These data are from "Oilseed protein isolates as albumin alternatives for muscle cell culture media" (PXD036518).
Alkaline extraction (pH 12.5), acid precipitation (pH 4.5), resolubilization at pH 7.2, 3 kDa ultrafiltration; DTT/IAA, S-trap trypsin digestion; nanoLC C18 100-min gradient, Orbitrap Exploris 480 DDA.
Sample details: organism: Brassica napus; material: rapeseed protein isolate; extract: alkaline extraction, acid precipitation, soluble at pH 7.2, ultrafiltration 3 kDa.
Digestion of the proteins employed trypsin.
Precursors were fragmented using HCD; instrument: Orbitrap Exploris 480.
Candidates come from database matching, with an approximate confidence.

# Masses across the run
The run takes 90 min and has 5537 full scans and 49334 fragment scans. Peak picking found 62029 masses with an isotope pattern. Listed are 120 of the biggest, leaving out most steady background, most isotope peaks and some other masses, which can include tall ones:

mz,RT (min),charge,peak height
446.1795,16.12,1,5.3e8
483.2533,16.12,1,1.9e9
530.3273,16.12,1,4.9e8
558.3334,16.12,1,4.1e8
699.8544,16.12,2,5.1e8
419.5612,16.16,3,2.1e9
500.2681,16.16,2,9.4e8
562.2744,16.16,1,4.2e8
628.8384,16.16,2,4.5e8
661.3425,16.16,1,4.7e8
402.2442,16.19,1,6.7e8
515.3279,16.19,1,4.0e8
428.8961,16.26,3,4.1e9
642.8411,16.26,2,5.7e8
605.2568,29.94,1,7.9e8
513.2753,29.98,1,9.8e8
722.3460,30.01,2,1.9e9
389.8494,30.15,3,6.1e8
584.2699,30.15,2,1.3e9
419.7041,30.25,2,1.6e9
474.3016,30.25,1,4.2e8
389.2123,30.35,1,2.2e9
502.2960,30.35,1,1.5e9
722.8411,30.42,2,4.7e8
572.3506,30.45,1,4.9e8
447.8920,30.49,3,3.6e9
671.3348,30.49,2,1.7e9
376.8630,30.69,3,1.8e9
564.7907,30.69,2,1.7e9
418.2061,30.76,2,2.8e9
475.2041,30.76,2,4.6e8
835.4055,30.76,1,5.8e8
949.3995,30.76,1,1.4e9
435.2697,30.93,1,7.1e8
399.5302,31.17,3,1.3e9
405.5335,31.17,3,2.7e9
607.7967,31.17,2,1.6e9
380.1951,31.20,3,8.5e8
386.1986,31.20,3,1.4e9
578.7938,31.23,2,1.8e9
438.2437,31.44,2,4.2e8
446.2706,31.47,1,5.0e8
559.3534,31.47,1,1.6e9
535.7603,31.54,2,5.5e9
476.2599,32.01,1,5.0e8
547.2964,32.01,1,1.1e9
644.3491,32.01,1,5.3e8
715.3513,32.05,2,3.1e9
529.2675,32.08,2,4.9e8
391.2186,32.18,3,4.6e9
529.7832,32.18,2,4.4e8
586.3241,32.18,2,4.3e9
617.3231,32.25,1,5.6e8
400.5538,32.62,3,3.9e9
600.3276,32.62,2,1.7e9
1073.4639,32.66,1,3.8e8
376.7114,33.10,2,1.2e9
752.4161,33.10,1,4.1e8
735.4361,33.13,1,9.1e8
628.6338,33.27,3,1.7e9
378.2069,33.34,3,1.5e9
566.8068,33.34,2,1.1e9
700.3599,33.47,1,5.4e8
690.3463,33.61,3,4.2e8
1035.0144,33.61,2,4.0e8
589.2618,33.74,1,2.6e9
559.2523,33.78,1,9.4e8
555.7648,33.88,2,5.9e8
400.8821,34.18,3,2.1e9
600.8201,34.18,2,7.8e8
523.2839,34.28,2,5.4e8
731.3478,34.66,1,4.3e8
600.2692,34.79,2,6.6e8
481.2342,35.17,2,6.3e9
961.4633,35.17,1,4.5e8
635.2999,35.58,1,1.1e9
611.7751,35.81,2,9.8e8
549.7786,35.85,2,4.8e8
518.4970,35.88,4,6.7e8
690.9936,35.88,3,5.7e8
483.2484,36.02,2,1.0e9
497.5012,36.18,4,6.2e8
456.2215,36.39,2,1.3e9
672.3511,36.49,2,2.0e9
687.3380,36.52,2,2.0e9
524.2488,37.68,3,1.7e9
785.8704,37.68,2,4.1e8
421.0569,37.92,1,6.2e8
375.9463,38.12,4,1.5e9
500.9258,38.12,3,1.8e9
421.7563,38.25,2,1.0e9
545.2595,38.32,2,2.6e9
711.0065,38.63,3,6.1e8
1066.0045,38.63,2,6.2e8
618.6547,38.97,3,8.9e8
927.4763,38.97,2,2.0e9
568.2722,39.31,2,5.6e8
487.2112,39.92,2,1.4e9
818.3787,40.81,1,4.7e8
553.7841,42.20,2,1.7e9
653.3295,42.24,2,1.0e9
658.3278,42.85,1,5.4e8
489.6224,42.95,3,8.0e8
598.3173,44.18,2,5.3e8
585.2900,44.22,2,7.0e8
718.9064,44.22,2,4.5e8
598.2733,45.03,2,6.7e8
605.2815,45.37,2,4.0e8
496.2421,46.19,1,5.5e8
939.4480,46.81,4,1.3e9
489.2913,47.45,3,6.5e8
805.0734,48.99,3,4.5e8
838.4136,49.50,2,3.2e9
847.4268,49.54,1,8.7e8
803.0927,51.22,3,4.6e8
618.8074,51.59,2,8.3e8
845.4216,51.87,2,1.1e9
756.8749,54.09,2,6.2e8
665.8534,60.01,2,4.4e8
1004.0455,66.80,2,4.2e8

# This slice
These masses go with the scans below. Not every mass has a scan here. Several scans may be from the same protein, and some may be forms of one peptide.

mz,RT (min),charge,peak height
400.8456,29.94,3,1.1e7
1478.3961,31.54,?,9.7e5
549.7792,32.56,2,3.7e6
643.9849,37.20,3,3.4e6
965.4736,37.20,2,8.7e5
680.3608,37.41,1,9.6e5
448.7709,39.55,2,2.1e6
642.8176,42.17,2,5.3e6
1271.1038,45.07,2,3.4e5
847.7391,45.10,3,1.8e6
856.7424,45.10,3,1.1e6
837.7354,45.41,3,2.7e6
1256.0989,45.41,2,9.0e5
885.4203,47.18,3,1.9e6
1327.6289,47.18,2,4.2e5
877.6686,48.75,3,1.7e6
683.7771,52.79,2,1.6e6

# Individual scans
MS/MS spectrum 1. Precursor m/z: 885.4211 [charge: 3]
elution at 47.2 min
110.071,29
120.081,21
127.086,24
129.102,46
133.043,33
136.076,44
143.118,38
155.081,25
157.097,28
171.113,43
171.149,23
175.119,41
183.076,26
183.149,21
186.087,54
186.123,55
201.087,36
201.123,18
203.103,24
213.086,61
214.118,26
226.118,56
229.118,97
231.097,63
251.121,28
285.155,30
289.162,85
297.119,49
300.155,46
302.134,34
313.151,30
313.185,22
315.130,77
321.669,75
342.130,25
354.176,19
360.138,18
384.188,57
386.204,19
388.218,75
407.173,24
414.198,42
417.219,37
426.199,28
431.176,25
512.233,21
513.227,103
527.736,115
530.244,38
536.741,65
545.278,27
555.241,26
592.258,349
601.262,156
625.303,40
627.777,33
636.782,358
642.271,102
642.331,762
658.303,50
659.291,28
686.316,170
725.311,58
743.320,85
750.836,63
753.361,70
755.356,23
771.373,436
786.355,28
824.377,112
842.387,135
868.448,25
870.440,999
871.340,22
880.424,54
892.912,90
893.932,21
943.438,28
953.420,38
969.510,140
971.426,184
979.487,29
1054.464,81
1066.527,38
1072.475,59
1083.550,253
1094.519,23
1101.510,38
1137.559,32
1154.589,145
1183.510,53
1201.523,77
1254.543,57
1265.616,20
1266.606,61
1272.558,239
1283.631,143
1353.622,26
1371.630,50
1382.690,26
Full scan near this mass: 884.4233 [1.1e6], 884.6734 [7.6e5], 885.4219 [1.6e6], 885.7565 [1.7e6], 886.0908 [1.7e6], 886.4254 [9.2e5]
Ranking:
1. SPQAEETVETEAVEANVVEPQQGGR, probability 85%
2. PSQAEETVETEAVEANVVEPQQGGR, probability 15%
Two adjacent residues could be the other way round.
From: Uncharacterized protein (HID58_016924, A0ABQ8D7D0)
Matched peaks (first sequence):
internal-AV-CO	143.12
a2	157.10
internal-AV	171.11
y1	175.12
internal-AE-H2O	183.08
internal-AN	186.09
internal-NV-CO	186.12
internal-AE	201.09
internal-TV	201.12
internal-ET-CO	203.10
internal-ET-H2O	213.09
internal-NV	214.12
internal-PQ	226.12
internal-VE	229.12
internal-ET	231.10
a3	285.16
y3	289.16
internal-EAN-H2O	297.12
internal-EAV	300.16
internal-TEA	302.13
b3	313.15
internal-NVV	313.19
internal-EAN	315.13
y6++	321.67
internal-EET-H2O	342.13
internal-PQQ	354.18
internal-EET	360.14
b4	384.19
internal-VEAN	414.20
y4	417.22
internal-PQAE	426.20
internal-AEET	431.18
b5	513.23
y5	545.28
internal-PQAEE	555.24
y6-NH3	625.30
b6	642.27
y6	642.33
b7-H2O	725.31
b7	743.32
y7-H2O	753.36
y7	771.37
b8-H2O	824.38
b8	842.39
y8	870.44
a9	943.44
b9-H2O	953.42
y9	969.51
b9	971.43
b10-H2O	1054.46
y10-NH3	1066.53
b10	1072.48
y10	1083.55
y11-NH3	1137.56
y11	1154.59
b11-H2O	1183.51
b11	1201.52
b12-H2O	1254.54
y12-H2O	1265.62
y12-NH3	1266.61
b12	1272.56
y12	1283.63
b13-H2O	1353.62
b13	1371.63
y13	1382.69

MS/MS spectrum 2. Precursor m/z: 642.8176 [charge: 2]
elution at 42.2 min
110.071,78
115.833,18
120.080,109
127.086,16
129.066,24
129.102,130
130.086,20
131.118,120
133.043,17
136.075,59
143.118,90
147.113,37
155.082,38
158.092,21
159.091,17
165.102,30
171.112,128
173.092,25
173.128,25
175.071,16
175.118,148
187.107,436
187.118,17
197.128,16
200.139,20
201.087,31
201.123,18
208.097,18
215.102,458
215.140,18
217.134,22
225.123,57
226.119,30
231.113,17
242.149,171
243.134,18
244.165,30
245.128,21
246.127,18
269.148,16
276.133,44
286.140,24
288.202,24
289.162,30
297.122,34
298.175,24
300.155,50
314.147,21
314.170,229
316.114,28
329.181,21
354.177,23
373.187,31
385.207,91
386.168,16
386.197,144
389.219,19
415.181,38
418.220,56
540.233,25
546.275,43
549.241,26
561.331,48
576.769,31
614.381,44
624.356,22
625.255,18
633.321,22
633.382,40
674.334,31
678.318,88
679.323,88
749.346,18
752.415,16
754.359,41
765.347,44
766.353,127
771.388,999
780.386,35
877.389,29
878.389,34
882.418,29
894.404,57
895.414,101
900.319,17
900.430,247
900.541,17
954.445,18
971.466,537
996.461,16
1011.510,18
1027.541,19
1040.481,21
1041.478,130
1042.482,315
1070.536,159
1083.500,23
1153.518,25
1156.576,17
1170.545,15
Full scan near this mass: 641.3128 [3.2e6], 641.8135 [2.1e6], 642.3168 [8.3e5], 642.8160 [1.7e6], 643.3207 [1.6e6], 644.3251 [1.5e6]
Ranking:
1. DVVAEPQQGWR, probability 99%
From: a variant or close relative of Uncharacterized protein (HID58_016924, A0ABQ8D7D0)
Matched peaks:
internal-VA-CO	143.12
y1-NH3	158.09
immonium W	159.09
internal-VA	171.11
internal-AE-CO	173.09
y1	175.12
a2	187.11
internal-AE	201.09
b2	215.10
internal-PQ	226.12
internal-VAE	300.16
internal-QQG	314.15
b3	314.17
internal-PQQ	354.18
b4	385.21
y6++	386.20
y3	418.22
y4	546.28
y5	674.33
y6-NH3	754.36
y6	771.39
y7-H2O	882.42
y7	900.43
y8-NH3	954.45
y8	971.47
y9	1070.54

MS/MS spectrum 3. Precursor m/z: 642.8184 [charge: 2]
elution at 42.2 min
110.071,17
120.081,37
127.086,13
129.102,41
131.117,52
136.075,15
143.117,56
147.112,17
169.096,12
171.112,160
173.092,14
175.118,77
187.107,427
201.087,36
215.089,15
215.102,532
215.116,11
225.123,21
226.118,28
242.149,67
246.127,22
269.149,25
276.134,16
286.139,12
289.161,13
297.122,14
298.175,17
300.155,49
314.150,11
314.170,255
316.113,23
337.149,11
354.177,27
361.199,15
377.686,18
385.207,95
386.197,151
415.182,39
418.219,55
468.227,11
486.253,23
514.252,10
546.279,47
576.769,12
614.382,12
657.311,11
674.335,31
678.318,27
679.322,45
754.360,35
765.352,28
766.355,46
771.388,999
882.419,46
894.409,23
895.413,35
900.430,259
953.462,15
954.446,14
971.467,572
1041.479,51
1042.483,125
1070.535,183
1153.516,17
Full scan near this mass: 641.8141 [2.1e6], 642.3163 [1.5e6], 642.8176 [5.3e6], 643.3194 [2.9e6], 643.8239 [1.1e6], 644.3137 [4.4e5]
The same precursor as scan 2 and at about the same time. Shared peaks include scan 2's y3, y4, y5, y6, y6++, y7, y8 and y9.
Ranking:
1. DVVAEPQQGWR, probability 99%
From: a variant or close relative of Uncharacterized protein (HID58_016924, A0ABQ8D7D0)
Matched peaks:
internal-VA-CO	143.12
internal-VA	171.11
internal-AE-CO	173.09
y1	175.12
a2	187.11
internal-AE	201.09
b2	215.10
internal-PQ	226.12
internal-VAE	300.16
b3	314.17
internal-PQQ	354.18
y2	361.20
y6-NH3++	377.69
b4	385.21
y6++	386.20
y3	418.22
a5	486.25
b5	514.25
y4	546.28
y5-NH3	657.31
y5	674.34
y6-NH3	754.36
y6	771.39
y7-H2O	882.42
y7	900.43
y8-H2O	953.46
y8-NH3	954.45
y8	971.47
y9	1070.54

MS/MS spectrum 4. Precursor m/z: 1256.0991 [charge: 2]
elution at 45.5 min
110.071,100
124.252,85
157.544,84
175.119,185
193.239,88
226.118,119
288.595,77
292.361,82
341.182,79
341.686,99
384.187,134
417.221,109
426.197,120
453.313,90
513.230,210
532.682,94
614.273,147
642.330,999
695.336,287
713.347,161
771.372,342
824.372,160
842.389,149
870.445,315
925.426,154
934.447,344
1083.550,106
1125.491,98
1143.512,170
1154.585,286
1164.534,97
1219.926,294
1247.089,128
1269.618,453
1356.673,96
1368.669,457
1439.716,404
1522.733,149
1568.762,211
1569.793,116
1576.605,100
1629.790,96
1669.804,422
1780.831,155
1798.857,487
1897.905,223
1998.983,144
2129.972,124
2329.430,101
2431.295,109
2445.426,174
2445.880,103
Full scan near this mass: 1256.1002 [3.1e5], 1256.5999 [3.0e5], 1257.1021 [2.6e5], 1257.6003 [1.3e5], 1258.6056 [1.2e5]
Ranking:
1. SPQAETVETEAVDANVVEPQQGGR, probability 99%
From: Uncharacterized protein (HID58_016924, A0ABQ8D7D0)
Matched peaks:
y1	175.12
internal-PQ	226.12
b4	384.19
y4	417.22
internal-PQAE	426.20
b5	513.23
b6	614.27
y6	642.33
b7-H2O	695.34
b7	713.35
y7	771.37
b8-H2O	824.37
b8	842.39
y8	870.45
b9-H2O	925.43
y10	1083.55
b11-H2O	1125.49
b11	1143.51
y11	1154.59
precursor-H2O++	1247.09
y12	1269.62
y13	1368.67
y14	1439.72
y15	1568.76
y16	1669.80
y17-H2O	1780.83
y17	1798.86
y18	1897.91
y19	1998.98

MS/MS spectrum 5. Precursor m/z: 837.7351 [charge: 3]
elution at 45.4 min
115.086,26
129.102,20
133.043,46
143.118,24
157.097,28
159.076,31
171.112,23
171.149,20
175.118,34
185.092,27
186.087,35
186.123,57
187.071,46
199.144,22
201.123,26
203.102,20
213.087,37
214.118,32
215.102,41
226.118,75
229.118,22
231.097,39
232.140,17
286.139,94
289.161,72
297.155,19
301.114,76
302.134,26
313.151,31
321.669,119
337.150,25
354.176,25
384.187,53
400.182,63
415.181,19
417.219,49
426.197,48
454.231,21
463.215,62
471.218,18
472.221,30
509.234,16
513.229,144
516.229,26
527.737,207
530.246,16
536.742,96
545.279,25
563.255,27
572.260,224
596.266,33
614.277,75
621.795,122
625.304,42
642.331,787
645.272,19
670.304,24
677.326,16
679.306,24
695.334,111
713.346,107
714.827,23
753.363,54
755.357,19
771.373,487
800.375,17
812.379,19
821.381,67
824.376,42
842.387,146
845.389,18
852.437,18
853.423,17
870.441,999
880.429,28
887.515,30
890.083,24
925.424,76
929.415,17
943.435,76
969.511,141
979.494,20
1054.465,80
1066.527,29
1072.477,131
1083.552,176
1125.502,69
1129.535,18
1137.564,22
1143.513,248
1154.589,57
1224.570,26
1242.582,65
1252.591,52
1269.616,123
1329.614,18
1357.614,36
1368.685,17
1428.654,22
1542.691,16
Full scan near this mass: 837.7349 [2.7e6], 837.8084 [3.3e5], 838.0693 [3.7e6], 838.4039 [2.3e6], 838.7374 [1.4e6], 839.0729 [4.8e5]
Same neutral mass as scan 4, at another charge and at about the same time. Shared peaks include that scan's y4, y6, y7, y8, y10, y11, y12 and y13.
Ranking:
1. SPQAETVETEAVDANVVEPQQGGR, probability 85%
2. PSQAETVETEAVDANVVEPQQGGR, probability 15%
Two adjacent residues could be the other way round.
From: Uncharacterized protein (HID58_016924, A0ABQ8D7D0)
Matched peaks (first sequence):
internal-AV-CO	143.12
a2	157.10
internal-DA-CO	159.08
internal-AV	171.11
internal-VV-CO	171.15
y1	175.12
b2	185.09
internal-AN	186.09
internal-NV-CO	186.12
internal-DA	187.07
internal-VV	199.14
internal-TV	201.12
internal-ET-CO	203.10
internal-ET-H2O	213.09
internal-NV	214.12
internal-VD	215.10
internal-PQ	226.12
internal-VE	229.12
internal-ET	231.10
y2	232.14
internal-AVD	286.14
y3	289.16
internal-PQA	297.16
internal-DAN	301.11
internal-AET	302.13
b3	313.15
y6++	321.67
internal-PQQ	354.18
b4	384.19
internal-VDAN	400.18
internal-EAVD	415.18
y4	417.22
internal-PQAE	426.20
internal-VEPQ	454.23
b5	513.23
y5	545.28
b6-H2O	596.27
b6	614.28
y6-NH3	625.30
y6	642.33
b7-H2O	695.33
b7	713.35
y7-H2O	753.36
y7	771.37
b8-H2O	824.38
b8	842.39
y8-H2O	852.44
y8-NH3	853.42
y8	870.44
b9-H2O	925.42
b9	943.44
y9	969.51
b10-H2O	1054.47
y10-NH3	1066.53
b10	1072.48
y10	1083.55
b11-H2O	1125.50
y11-NH3	1137.56
b11	1143.51
y11	1154.59
b12-H2O	1224.57
b12	1242.58
y12-NH3	1252.59
y12	1269.62
a13	1329.61
b13	1357.61
y13	1368.69
b14	1428.65
b15	1542.69

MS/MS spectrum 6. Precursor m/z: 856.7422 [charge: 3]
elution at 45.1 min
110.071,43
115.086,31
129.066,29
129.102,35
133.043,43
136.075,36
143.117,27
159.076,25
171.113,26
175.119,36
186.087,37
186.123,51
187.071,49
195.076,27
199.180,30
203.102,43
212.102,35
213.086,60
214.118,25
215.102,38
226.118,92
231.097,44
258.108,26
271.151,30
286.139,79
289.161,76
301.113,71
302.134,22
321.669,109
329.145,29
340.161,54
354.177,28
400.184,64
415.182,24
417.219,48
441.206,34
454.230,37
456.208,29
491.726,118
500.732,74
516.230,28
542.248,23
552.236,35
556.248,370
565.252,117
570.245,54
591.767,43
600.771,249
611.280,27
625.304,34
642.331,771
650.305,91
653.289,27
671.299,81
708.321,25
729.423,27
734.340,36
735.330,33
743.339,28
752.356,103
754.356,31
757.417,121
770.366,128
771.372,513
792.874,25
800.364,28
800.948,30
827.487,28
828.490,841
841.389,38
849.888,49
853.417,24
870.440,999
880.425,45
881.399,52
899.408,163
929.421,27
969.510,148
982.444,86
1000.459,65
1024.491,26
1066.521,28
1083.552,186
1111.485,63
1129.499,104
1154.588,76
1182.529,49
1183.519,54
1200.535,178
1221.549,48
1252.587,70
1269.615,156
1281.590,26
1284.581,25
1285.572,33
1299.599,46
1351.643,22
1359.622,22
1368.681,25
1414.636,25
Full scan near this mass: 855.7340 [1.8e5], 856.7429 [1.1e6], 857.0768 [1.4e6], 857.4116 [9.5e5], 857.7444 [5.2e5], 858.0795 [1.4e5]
Ranking:
1. PNQTETVETEAVDANVVEPQQGGR, probability 40%
2. NPQTETVETEAVDANVVEPQQGGR, probability 30%
Two adjacent residues could be the other way round.
Matched peaks (first sequence):
internal-AV-CO	143.12
internal-DA-CO	159.08
internal-AV	171.11
y1	175.12
internal-AN	186.09
internal-NV-CO	186.12
internal-DA	187.07
b2-NH3	195.08
internal-TE-CO	203.10
b2	212.10
internal-TE-H2O	213.09
internal-NV	214.12
internal-VD	215.10
internal-PQ	226.12
internal-TE	231.10
y3-H2O	271.15
internal-AVD	286.14
y3	289.16
internal-DAN	301.11
internal-TEA	302.13
y6++	321.67
b3	340.16
internal-PQQ	354.18
internal-VDAN	400.18
internal-EAVD	415.18
y4	417.22
b4	441.21
internal-VEPQ	454.23
b5-H2O	552.24
b5	570.25
y6-NH3	625.30
y6	642.33
b6-H2O	653.29
b6	671.30
b7-H2O	752.36
b7	770.37
y7	771.37
y8-NH3	853.42
y8	870.44
b8-H2O	881.40
b8	899.41
y9	969.51
b9-H2O	982.44
b9	1000.46
y10-NH3	1066.52
y10	1083.55
b10-H2O	1111.49
b10	1129.50
y11	1154.59
b11-H2O	1182.53
b11-NH3	1183.52
b11	1200.54
y12-NH3	1252.59
y12	1269.62
b12-H2O	1281.59
b12	1299.60
y13	1368.68
b13	1414.64

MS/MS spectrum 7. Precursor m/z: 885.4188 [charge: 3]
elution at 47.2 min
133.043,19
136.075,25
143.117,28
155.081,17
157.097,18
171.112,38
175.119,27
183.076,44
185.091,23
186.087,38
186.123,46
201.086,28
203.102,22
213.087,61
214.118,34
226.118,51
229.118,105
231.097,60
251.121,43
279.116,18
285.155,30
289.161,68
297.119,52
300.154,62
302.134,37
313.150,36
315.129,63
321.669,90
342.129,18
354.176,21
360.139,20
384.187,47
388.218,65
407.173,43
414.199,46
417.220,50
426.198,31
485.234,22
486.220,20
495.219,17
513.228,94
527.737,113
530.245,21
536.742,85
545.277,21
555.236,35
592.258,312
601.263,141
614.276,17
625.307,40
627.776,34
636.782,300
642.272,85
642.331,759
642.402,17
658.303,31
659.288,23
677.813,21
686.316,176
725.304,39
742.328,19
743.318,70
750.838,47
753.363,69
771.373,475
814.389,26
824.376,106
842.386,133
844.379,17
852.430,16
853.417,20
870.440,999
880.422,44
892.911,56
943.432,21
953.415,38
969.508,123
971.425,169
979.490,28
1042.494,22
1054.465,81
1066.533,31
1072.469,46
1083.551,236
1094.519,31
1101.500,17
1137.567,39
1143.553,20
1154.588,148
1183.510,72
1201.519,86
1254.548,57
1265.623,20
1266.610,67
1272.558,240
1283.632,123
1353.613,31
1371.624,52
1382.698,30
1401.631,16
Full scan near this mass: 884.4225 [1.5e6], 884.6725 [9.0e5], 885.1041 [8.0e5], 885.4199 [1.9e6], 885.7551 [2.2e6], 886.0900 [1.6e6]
Same precursor as scan 1 and at about the same time. The peaks in common include scan 1's y6++, y7, y8, y9, y10, y11, y12 and y13.
Ranking:
1. SPQAEETVETEAVEANVVEPQQGGR, probability 95%
2. PSQAEETVETEAVEANVVEPQQGGR, probability 5%
Two adjacent residues could be the other way round.
From: Uncharacterized protein (HID58_016924, A0ABQ8D7D0)
Matched peaks (first sequence):
internal-AV-CO	143.12
a2	157.10
internal-AV	171.11
y1	175.12
internal-AE-H2O	183.08
b2	185.09
internal-AN	186.09
internal-NV-CO	186.12
internal-AE	201.09
internal-ET-CO	203.10
internal-ET-H2O	213.09
internal-NV	214.12
internal-PQ	226.12
internal-VE	229.12
internal-ET	231.10
a3	285.16
y3	289.16
internal-EAN-H2O	297.12
internal-EAV	300.15
internal-TEA	302.13
b3	313.15
internal-EAN	315.13
y6++	321.67
internal-EET-H2O	342.13
internal-PQQ	354.18
internal-EET	360.14
b4	384.19
internal-VEAN	414.20
y4	417.22
internal-PQAE	426.20
a5	485.23
b5-H2O	495.22
b5	513.23
y5	545.28
internal-PQAEE	555.24
a6	614.28
y6-NH3	625.31
b6	642.27
y6	642.33
b7-H2O	725.30
b7	743.32
y7-H2O	753.36
y7	771.37
a8	814.39
b8-H2O	824.38
b8	842.39
y8-H2O	852.43
y8-NH3	853.42
y8	870.44
a9	943.43
b9-H2O	953.42
y9	969.51
b9	971.43
b10-H2O	1054.47
y10-NH3	1066.53
b10	1072.47
y10	1083.55
y11-NH3	1137.57
y11	1154.59
b11-H2O	1183.51
b11	1201.52
b12-H2O	1254.55
y12-H2O	1265.62
y12-NH3	1266.61
b12	1272.56
y12	1283.63
b13-H2O	1353.61
b13	1371.62
y13	1382.70

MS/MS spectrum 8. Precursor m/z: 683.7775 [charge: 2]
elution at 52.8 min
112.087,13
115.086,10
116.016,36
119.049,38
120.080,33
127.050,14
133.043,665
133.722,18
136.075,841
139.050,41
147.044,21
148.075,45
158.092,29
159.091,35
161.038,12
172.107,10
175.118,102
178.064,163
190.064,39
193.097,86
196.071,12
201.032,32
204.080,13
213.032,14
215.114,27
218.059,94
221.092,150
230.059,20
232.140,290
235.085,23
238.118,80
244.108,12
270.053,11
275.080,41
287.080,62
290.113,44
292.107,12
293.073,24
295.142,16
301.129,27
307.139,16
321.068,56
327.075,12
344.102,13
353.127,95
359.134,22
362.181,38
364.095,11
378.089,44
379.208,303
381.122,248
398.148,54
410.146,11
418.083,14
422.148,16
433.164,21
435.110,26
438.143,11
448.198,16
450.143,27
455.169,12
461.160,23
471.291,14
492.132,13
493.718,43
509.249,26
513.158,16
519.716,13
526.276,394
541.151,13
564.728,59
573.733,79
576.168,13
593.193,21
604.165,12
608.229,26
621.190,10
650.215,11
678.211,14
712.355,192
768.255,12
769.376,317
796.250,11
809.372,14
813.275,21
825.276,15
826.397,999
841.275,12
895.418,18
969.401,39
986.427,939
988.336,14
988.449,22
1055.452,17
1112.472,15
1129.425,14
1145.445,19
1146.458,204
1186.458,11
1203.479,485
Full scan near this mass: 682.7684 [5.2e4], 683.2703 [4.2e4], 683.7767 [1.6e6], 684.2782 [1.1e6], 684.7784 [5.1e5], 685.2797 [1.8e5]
Ranking:
1. YGC(+57.02)C(+57.02)GGWFFGR, probability 99%
From: Uncharacterized protein (HID58_016924, A0ABQ8D7D0)
Matched peaks:
immonium R-NH3	112.09
immonium F	120.08
immonium C(cam)	133.04
immonium Y	136.08
y1-NH3	158.09
immonium W	159.09
y1	175.12
internal-GC(+57.02)-CO	190.06
a2	193.10
y2-NH3	215.11
internal-GC(+57.02)	218.06
b2	221.09
y2	232.14
internal-GW	244.11
internal-C(+57.02)GG	275.08
internal-C(+57.02)C(+57.02)-CO	293.07
internal-FF	295.14
internal-GGW	301.13
internal-C(+57.02)C(+57.02)	321.07
a3	353.13
y3-NH3	362.18
internal-GC(+57.02)C(+57.02)	378.09
y3	379.21
b3	381.12
internal-GC(+57.02)C(+57.02)G	435.11
internal-GGWF	448.20
internal-C(+57.02)GGW	461.16
y8++	493.72
y4-NH3	509.25
a4	513.16
y4	526.28
b4	541.15
y9++	573.73
y5	712.36
y6	769.38
y7-NH3	809.37
a7	813.28
y7	826.40
b7	841.28
y8-NH3	969.40
y8	986.43
b8	988.34
y9-NH3	1129.43
y9	1146.46
y10-NH3	1186.46
y10	1203.48

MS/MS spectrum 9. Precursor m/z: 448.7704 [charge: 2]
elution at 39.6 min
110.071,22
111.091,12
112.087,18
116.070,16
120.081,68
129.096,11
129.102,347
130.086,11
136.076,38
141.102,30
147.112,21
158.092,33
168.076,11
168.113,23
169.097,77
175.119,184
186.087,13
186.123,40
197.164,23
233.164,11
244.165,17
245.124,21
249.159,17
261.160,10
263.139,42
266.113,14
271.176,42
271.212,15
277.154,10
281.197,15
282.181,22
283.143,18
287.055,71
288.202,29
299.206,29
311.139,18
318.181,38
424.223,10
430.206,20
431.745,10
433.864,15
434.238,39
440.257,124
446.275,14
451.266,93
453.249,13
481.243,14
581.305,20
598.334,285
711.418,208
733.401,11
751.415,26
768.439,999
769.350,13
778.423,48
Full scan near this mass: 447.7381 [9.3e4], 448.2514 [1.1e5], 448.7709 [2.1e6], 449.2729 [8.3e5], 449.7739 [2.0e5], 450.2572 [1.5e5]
Ranking:
1. KGLFYLR, probability 99%
From: EGF-like calcium-binding domain-containing protein (HID58_058689, A0ABQ7ZRG1)
Matched peaks:
immonium R-NH3	112.09
immonium F	120.08
immonium Y	136.08
y1-NH3	158.09
b2-H2O	168.11
b2-NH3	169.10
y1	175.12
b2	186.12
internal-LF-CO	233.16
internal-YL-CO	249.16
internal-LF	261.16
y2-NH3	271.18
a3	271.21
internal-YL	277.15
b3-H2O	281.20
b3-NH3	282.18
internal-FY-CO	283.14
y2	288.20
b3	299.21
internal-FY	311.14
internal-GLF	318.18
internal-LFY	424.22
y3-NH3	434.24
precursor-NH3++	440.26
b4	446.28
y3	451.27
internal-GLFY	481.24
y4-NH3	581.31
y4	598.33
y5	711.42
y6-NH3	751.42
y6	768.44

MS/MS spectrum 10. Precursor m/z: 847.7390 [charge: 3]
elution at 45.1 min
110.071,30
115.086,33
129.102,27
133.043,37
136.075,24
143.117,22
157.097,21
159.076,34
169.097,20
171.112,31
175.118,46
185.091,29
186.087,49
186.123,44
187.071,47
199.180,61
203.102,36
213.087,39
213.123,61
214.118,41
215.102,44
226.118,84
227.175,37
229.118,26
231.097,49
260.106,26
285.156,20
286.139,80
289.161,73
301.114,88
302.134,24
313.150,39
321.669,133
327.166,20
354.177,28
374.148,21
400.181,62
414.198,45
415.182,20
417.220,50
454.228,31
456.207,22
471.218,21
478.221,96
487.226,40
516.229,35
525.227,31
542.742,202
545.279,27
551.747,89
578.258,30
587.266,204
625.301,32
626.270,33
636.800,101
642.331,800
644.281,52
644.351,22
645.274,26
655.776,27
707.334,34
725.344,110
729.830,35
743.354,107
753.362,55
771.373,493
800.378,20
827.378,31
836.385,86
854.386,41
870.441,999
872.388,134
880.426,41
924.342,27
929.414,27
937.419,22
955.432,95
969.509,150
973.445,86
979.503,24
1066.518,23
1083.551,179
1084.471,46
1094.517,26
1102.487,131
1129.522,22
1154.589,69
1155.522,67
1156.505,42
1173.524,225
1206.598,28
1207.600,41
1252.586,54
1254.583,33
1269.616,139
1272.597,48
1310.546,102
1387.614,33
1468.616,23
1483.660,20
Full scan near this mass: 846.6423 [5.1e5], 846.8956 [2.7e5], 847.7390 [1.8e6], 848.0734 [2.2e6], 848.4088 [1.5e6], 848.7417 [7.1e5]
Ranking:
1. SPQTETVETEAVDANVVEPQQGGR, probability 95%
From: a variant or close relative of Uncharacterized protein (HID58_016924, A0ABQ8D7D0)
Matched peaks:
internal-AV-CO	143.12
a2	157.10
internal-DA-CO	159.08
internal-AV	171.11
y1	175.12
b2	185.09
internal-AN	186.09
internal-NV-CO	186.12
internal-DA	187.07
internal-TE-CO	203.10
internal-TE-H2O	213.09
internal-NV	214.12
internal-VD	215.10
internal-PQ	226.12
internal-VE	229.12
internal-TE	231.10
a3	285.16
internal-AVD	286.14
y3	289.16
internal-DAN	301.11
internal-TEA	302.13
b3	313.15
y6++	321.67
internal-PQT	327.17
internal-PQQ	354.18
internal-VDAN	400.18
b4	414.20
internal-EAVD	415.18
y4	417.22
internal-VEPQ	454.23
internal-PQTE	456.21
b5-H2O	525.23
y5	545.28
y6-NH3	625.30
y6	642.33
b6	644.28
b7-H2O	725.34
b7	743.35
y7-H2O	753.36
y7	771.37
b8-H2O	854.39
y8	870.44
b9-H2O	955.43
y9	969.51
b9	973.45
y10-NH3	1066.52
y10	1083.55
b10-H2O	1084.47
b10	1102.49
y11	1154.59
b11-H2O	1155.52
b11-NH3	1156.51
b11	1173.52
y12-NH3	1252.59
b12-H2O	1254.58
y12	1269.62
b12	1272.60
b13	1387.61

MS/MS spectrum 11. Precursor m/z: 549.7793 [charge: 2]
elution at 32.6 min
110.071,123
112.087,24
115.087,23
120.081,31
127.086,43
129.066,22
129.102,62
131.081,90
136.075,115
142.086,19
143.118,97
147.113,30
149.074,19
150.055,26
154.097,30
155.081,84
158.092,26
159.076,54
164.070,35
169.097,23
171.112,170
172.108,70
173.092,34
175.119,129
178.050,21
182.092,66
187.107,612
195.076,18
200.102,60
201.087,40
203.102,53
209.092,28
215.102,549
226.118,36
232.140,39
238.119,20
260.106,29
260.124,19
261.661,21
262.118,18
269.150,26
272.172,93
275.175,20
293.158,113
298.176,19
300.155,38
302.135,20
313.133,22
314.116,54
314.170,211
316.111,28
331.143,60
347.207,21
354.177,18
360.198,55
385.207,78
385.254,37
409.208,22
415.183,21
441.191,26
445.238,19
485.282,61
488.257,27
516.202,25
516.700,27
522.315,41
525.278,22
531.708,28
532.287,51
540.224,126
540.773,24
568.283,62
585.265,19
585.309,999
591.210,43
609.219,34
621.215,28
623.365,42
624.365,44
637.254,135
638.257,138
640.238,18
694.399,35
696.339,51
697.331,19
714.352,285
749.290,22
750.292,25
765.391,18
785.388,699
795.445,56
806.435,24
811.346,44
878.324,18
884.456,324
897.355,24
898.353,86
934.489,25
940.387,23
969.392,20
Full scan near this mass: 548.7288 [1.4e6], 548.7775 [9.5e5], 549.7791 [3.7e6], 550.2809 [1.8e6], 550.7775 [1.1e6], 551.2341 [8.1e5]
Ranking:
1. DVVAEPQQGR, probability 99%
From: Uncharacterized protein (HID58_016924, A0ABQ8D7D0)
Matched peaks:
immonium R-NH3	112.09
internal-VA-CO	143.12
y1-NH3	158.09
internal-VA	171.11
internal-AE-CO	173.09
y1	175.12
a2	187.11
internal-AE	201.09
b2	215.10
internal-PQ	226.12
y2	232.14
y5++	293.16
internal-VAE	300.16
b3	314.17
internal-PQQ	354.18
y3	360.20
b4	385.21
y4	488.26
precursor-H2O++	540.77
y5-NH3	568.28
y5	585.31
y6-H2O	696.34
y6-NH3	697.33
y6	714.35
y7	785.39
y8	884.46

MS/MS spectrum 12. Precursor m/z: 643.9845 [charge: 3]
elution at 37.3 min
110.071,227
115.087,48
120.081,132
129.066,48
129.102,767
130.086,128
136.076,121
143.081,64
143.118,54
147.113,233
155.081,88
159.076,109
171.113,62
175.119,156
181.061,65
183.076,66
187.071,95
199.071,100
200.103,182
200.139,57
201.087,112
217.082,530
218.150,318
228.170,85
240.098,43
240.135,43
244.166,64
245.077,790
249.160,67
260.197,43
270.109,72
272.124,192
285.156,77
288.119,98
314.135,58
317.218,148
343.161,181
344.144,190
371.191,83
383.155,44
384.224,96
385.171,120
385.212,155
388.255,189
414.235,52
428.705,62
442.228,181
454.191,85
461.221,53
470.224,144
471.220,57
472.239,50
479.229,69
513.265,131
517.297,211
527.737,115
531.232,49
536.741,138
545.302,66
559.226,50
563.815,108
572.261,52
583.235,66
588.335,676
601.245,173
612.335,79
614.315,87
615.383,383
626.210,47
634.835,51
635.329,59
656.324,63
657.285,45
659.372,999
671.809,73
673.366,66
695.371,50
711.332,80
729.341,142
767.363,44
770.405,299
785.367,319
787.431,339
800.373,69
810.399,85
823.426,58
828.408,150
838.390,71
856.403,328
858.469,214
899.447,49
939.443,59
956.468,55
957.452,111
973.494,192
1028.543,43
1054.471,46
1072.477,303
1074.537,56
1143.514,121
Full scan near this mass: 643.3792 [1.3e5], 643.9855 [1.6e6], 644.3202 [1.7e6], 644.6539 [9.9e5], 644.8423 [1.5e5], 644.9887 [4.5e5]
Ranking:
1. DEVKPSEATDAQAAEAVAK, probability 99%
From: Uncharacterized protein (HID58_016924, A0ABQ8D7D0)
Matched peaks:
internal-AA-CO	115.09
y1-H2O	129.10
y1-NH3	130.09
internal-AA	143.08
internal-AV-CO	143.12
y1	147.11
internal-DA-CO	159.08
internal-AV	171.11
internal-EA-H2O	183.08
internal-DA	187.07
internal-AQ	200.10
y2-H2O	200.14
internal-EA	201.09
a2	217.08
y2	218.15
internal-VK	228.17
b2	245.08
internal-SEA-H2O	270.11
internal-AAE	272.12
internal-SEA	288.12
internal-PSE	314.14
y3	317.22
internal-AAEA	343.16
b3	344.14
internal-AEAV	371.19
internal-PSEA	385.17
y8-H2O++	385.21
y4	388.26
b8++	428.71
internal-KPSE	442.23
b9-H2O++	470.22
b4	472.24
b9++	479.23
y5	517.30
b10-H2O++	527.74
b10++	536.74
b11++	572.26
y6	588.34
internal-PSEATD	601.25
b6	656.32
y7	659.37
b13++	671.81
b7-H2O	767.36
y8-NH3	770.41
b7	785.37
y8	787.43
a8	828.41
b8-H2O	838.39
b8	856.40
y9	858.47
y18-NH3++	899.45
b9-H2O	939.44
y10-NH3	956.47
b9	957.45
y10	973.49
b10-H2O	1054.47
b10	1072.48
y11	1074.54
b11	1143.51

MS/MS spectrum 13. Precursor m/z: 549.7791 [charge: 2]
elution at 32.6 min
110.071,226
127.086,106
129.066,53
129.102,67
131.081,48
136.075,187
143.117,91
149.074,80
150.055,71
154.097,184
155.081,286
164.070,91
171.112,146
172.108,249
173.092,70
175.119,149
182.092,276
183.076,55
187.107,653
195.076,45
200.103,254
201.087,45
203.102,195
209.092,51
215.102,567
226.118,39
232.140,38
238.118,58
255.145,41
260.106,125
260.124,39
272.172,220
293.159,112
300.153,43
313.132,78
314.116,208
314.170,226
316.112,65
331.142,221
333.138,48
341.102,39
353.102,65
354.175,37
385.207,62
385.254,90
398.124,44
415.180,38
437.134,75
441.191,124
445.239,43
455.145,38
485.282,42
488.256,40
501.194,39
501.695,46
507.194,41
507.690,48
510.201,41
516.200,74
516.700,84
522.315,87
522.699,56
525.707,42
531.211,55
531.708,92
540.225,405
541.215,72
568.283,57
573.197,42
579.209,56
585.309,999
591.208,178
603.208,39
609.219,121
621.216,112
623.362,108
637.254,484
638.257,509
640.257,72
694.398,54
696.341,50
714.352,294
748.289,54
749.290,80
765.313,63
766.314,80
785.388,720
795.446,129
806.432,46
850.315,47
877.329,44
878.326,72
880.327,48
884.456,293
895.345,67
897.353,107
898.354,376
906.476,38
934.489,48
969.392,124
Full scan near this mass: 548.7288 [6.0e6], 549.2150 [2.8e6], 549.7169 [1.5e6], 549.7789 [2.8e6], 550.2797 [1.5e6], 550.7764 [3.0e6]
Same precursor as scan 11 and at about the same time. The peaks in common include that scan's y1, y2, y4, y5, y5++, y6, y7 and y8.
Ranking:
1. DVVAEPQQGR, probability 99%
From: Uncharacterized protein (HID58_016924, A0ABQ8D7D0)
Matched peaks:
y1	175.12
a2	187.11
b2	215.10
y2	232.14
y5++	293.16
internal-VAE	300.15
b3	314.17
internal-PQQ	354.18
b4	385.21
y4	488.26
y5-NH3	568.28
y5	585.31
y6-H2O	696.34
y6	714.35
y7	785.39
y8	884.46

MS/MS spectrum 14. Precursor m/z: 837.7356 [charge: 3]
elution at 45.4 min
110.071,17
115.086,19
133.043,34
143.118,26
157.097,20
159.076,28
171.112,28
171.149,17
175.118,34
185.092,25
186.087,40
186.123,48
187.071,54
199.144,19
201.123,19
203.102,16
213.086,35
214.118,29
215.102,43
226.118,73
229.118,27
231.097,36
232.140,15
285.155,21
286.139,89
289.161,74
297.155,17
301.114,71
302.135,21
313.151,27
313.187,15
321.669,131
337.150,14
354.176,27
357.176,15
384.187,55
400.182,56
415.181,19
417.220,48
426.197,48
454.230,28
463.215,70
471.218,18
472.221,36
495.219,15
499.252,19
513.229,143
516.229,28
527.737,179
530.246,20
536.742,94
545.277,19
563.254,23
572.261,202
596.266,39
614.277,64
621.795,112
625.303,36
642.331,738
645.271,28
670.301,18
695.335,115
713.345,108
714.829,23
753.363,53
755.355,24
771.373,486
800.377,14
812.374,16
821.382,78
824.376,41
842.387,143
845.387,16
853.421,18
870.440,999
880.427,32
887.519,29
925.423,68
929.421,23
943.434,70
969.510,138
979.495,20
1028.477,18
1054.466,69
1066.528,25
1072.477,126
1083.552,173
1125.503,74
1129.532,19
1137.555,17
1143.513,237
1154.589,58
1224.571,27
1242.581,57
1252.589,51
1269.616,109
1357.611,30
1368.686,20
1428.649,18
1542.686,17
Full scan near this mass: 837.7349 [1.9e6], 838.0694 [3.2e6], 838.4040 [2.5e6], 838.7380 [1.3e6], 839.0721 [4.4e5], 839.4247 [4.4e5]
The same neutral mass as scan 4, at another charge and at about the same time. Recurring here: that scan's y4, y6, y7, y8, y10, y11, y12 and y13.
Ranking:
1. SPQAETVETEAVDANVVEPQQGGR, probability 90%
2. PSQAETVETEAVDANVVEPQQGGR, probability 10%
Two adjacent residues could be the other way round.
From: Uncharacterized protein (HID58_016924, A0ABQ8D7D0)
Matched peaks (first sequence):
internal-AV-CO	143.12
a2	157.10
internal-DA-CO	159.08
internal-AV	171.11
internal-VV-CO	171.15
y1	175.12
b2	185.09
internal-AN	186.09
internal-NV-CO	186.12
internal-DA	187.07
internal-VV	199.14
internal-TV	201.12
internal-ET-CO	203.10
internal-ET-H2O	213.09
internal-NV	214.12
internal-VD	215.10
internal-PQ	226.12
internal-VE	229.12
internal-ET	231.10
y2	232.14
a3	285.16
internal-AVD	286.14
y3	289.16
internal-PQA	297.16
internal-DAN	301.11
internal-AET	302.14
b3	313.15
internal-NVV	313.19
y6++	321.67
internal-PQQ	354.18
internal-AVDA	357.18
b4	384.19
internal-VDAN	400.18
internal-EAVD	415.18
y4	417.22
internal-PQAE	426.20
internal-VEPQ	454.23
b5-H2O	495.22
b5	513.23
y5	545.28
b6-H2O	596.27
b6	614.28
y6-NH3	625.30
y6	642.33
b7-H2O	695.34
b7	713.35
y7-H2O	753.36
y7	771.37
b8-H2O	824.38
b8	842.39
y8-NH3	853.42
y8	870.44
b9-H2O	925.42
b9	943.43
y9	969.51
b10-H2O	1054.47
y10-NH3	1066.53
b10	1072.48
y10	1083.55
b11-H2O	1125.50
y11-NH3	1137.56
b11	1143.51
y11	1154.59
b12-H2O	1224.57
b12	1242.58
y12-NH3	1252.59
y12	1269.62
b13	1357.61
y13	1368.69
b14	1428.65
b15	1542.69

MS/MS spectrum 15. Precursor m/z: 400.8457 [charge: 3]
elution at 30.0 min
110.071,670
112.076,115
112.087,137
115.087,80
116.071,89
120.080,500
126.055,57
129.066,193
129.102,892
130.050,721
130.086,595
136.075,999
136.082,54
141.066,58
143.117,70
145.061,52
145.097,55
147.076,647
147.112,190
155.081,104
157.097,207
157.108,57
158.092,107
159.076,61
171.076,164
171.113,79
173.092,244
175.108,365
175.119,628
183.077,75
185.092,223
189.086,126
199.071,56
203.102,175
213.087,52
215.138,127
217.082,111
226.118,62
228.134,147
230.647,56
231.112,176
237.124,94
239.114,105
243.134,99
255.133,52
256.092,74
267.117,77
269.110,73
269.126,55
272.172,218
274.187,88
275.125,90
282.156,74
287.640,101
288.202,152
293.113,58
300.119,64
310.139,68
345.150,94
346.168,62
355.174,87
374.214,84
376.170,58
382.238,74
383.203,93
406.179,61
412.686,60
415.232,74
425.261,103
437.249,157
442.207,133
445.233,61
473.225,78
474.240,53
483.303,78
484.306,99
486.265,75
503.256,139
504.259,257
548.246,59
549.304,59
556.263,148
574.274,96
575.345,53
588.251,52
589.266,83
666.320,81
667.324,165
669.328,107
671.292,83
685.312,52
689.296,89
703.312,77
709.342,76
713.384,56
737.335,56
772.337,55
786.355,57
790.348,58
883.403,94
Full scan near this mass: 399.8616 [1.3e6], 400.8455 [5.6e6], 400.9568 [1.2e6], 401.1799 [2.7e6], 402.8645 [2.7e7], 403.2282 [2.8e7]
Ranking: unassigned

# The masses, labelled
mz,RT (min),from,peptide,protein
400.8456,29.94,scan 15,unassigned,-
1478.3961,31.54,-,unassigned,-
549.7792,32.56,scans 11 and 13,DVVAEPQQGR,Uncharacterized protein (A0ABQ8D7D0)
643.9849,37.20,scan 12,DEVKPSEATDAQAAEAVAK,Uncharacterized protein (A0ABQ8D7D0)
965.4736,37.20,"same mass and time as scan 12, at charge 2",DEVKPSEATDAQAAEAVAK,Uncharacterized protein (A0ABQ8D7D0)
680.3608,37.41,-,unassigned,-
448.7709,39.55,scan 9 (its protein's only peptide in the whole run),KGLFYLR,EGF-like calcium-binding domain-containing protein (A0ABQ7ZRG1) (rests on one peptide)
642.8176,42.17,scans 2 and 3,DVVAEPQQGWR,a variant or close relative of Uncharacterized protein (A0ABQ8D7D0)
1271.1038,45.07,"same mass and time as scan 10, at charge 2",SPQTETVETEAVDANVVEPQQGGR,a variant or close relative of Uncharacterized protein (A0ABQ8D7D0)
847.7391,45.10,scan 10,SPQTETVETEAVDANVVEPQQGGR,a variant or close relative of Uncharacterized protein (A0ABQ8D7D0)
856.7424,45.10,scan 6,PNQTETVETEAVDANVVEPQQGGR (only a guess),-
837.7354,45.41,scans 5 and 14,SPQAETVETEAVDANVVEPQQGGR,Uncharacterized protein (A0ABQ8D7D0)
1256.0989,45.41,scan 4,SPQAETVETEAVDANVVEPQQGGR,Uncharacterized protein (A0ABQ8D7D0)
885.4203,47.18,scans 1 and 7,SPQAEETVETEAVEANVVEPQQGGR,Uncharacterized protein (A0ABQ8D7D0)
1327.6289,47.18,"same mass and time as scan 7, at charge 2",SPQAEETVETEAVEANVVEPQQGGR,Uncharacterized protein (A0ABQ8D7D0)
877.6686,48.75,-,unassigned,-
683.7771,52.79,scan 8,YGC(+57.02)C(+57.02)GGWFFGR,Uncharacterized protein (A0ABQ8D7D0)

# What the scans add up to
- Scans 1, 2, 3, 4, 5, 7, 8, 10, 11, 12, 13 and 14: 7 peptides of Uncharacterized protein (HID58_016924, A0ABQ8D7D0) or of its close relatives.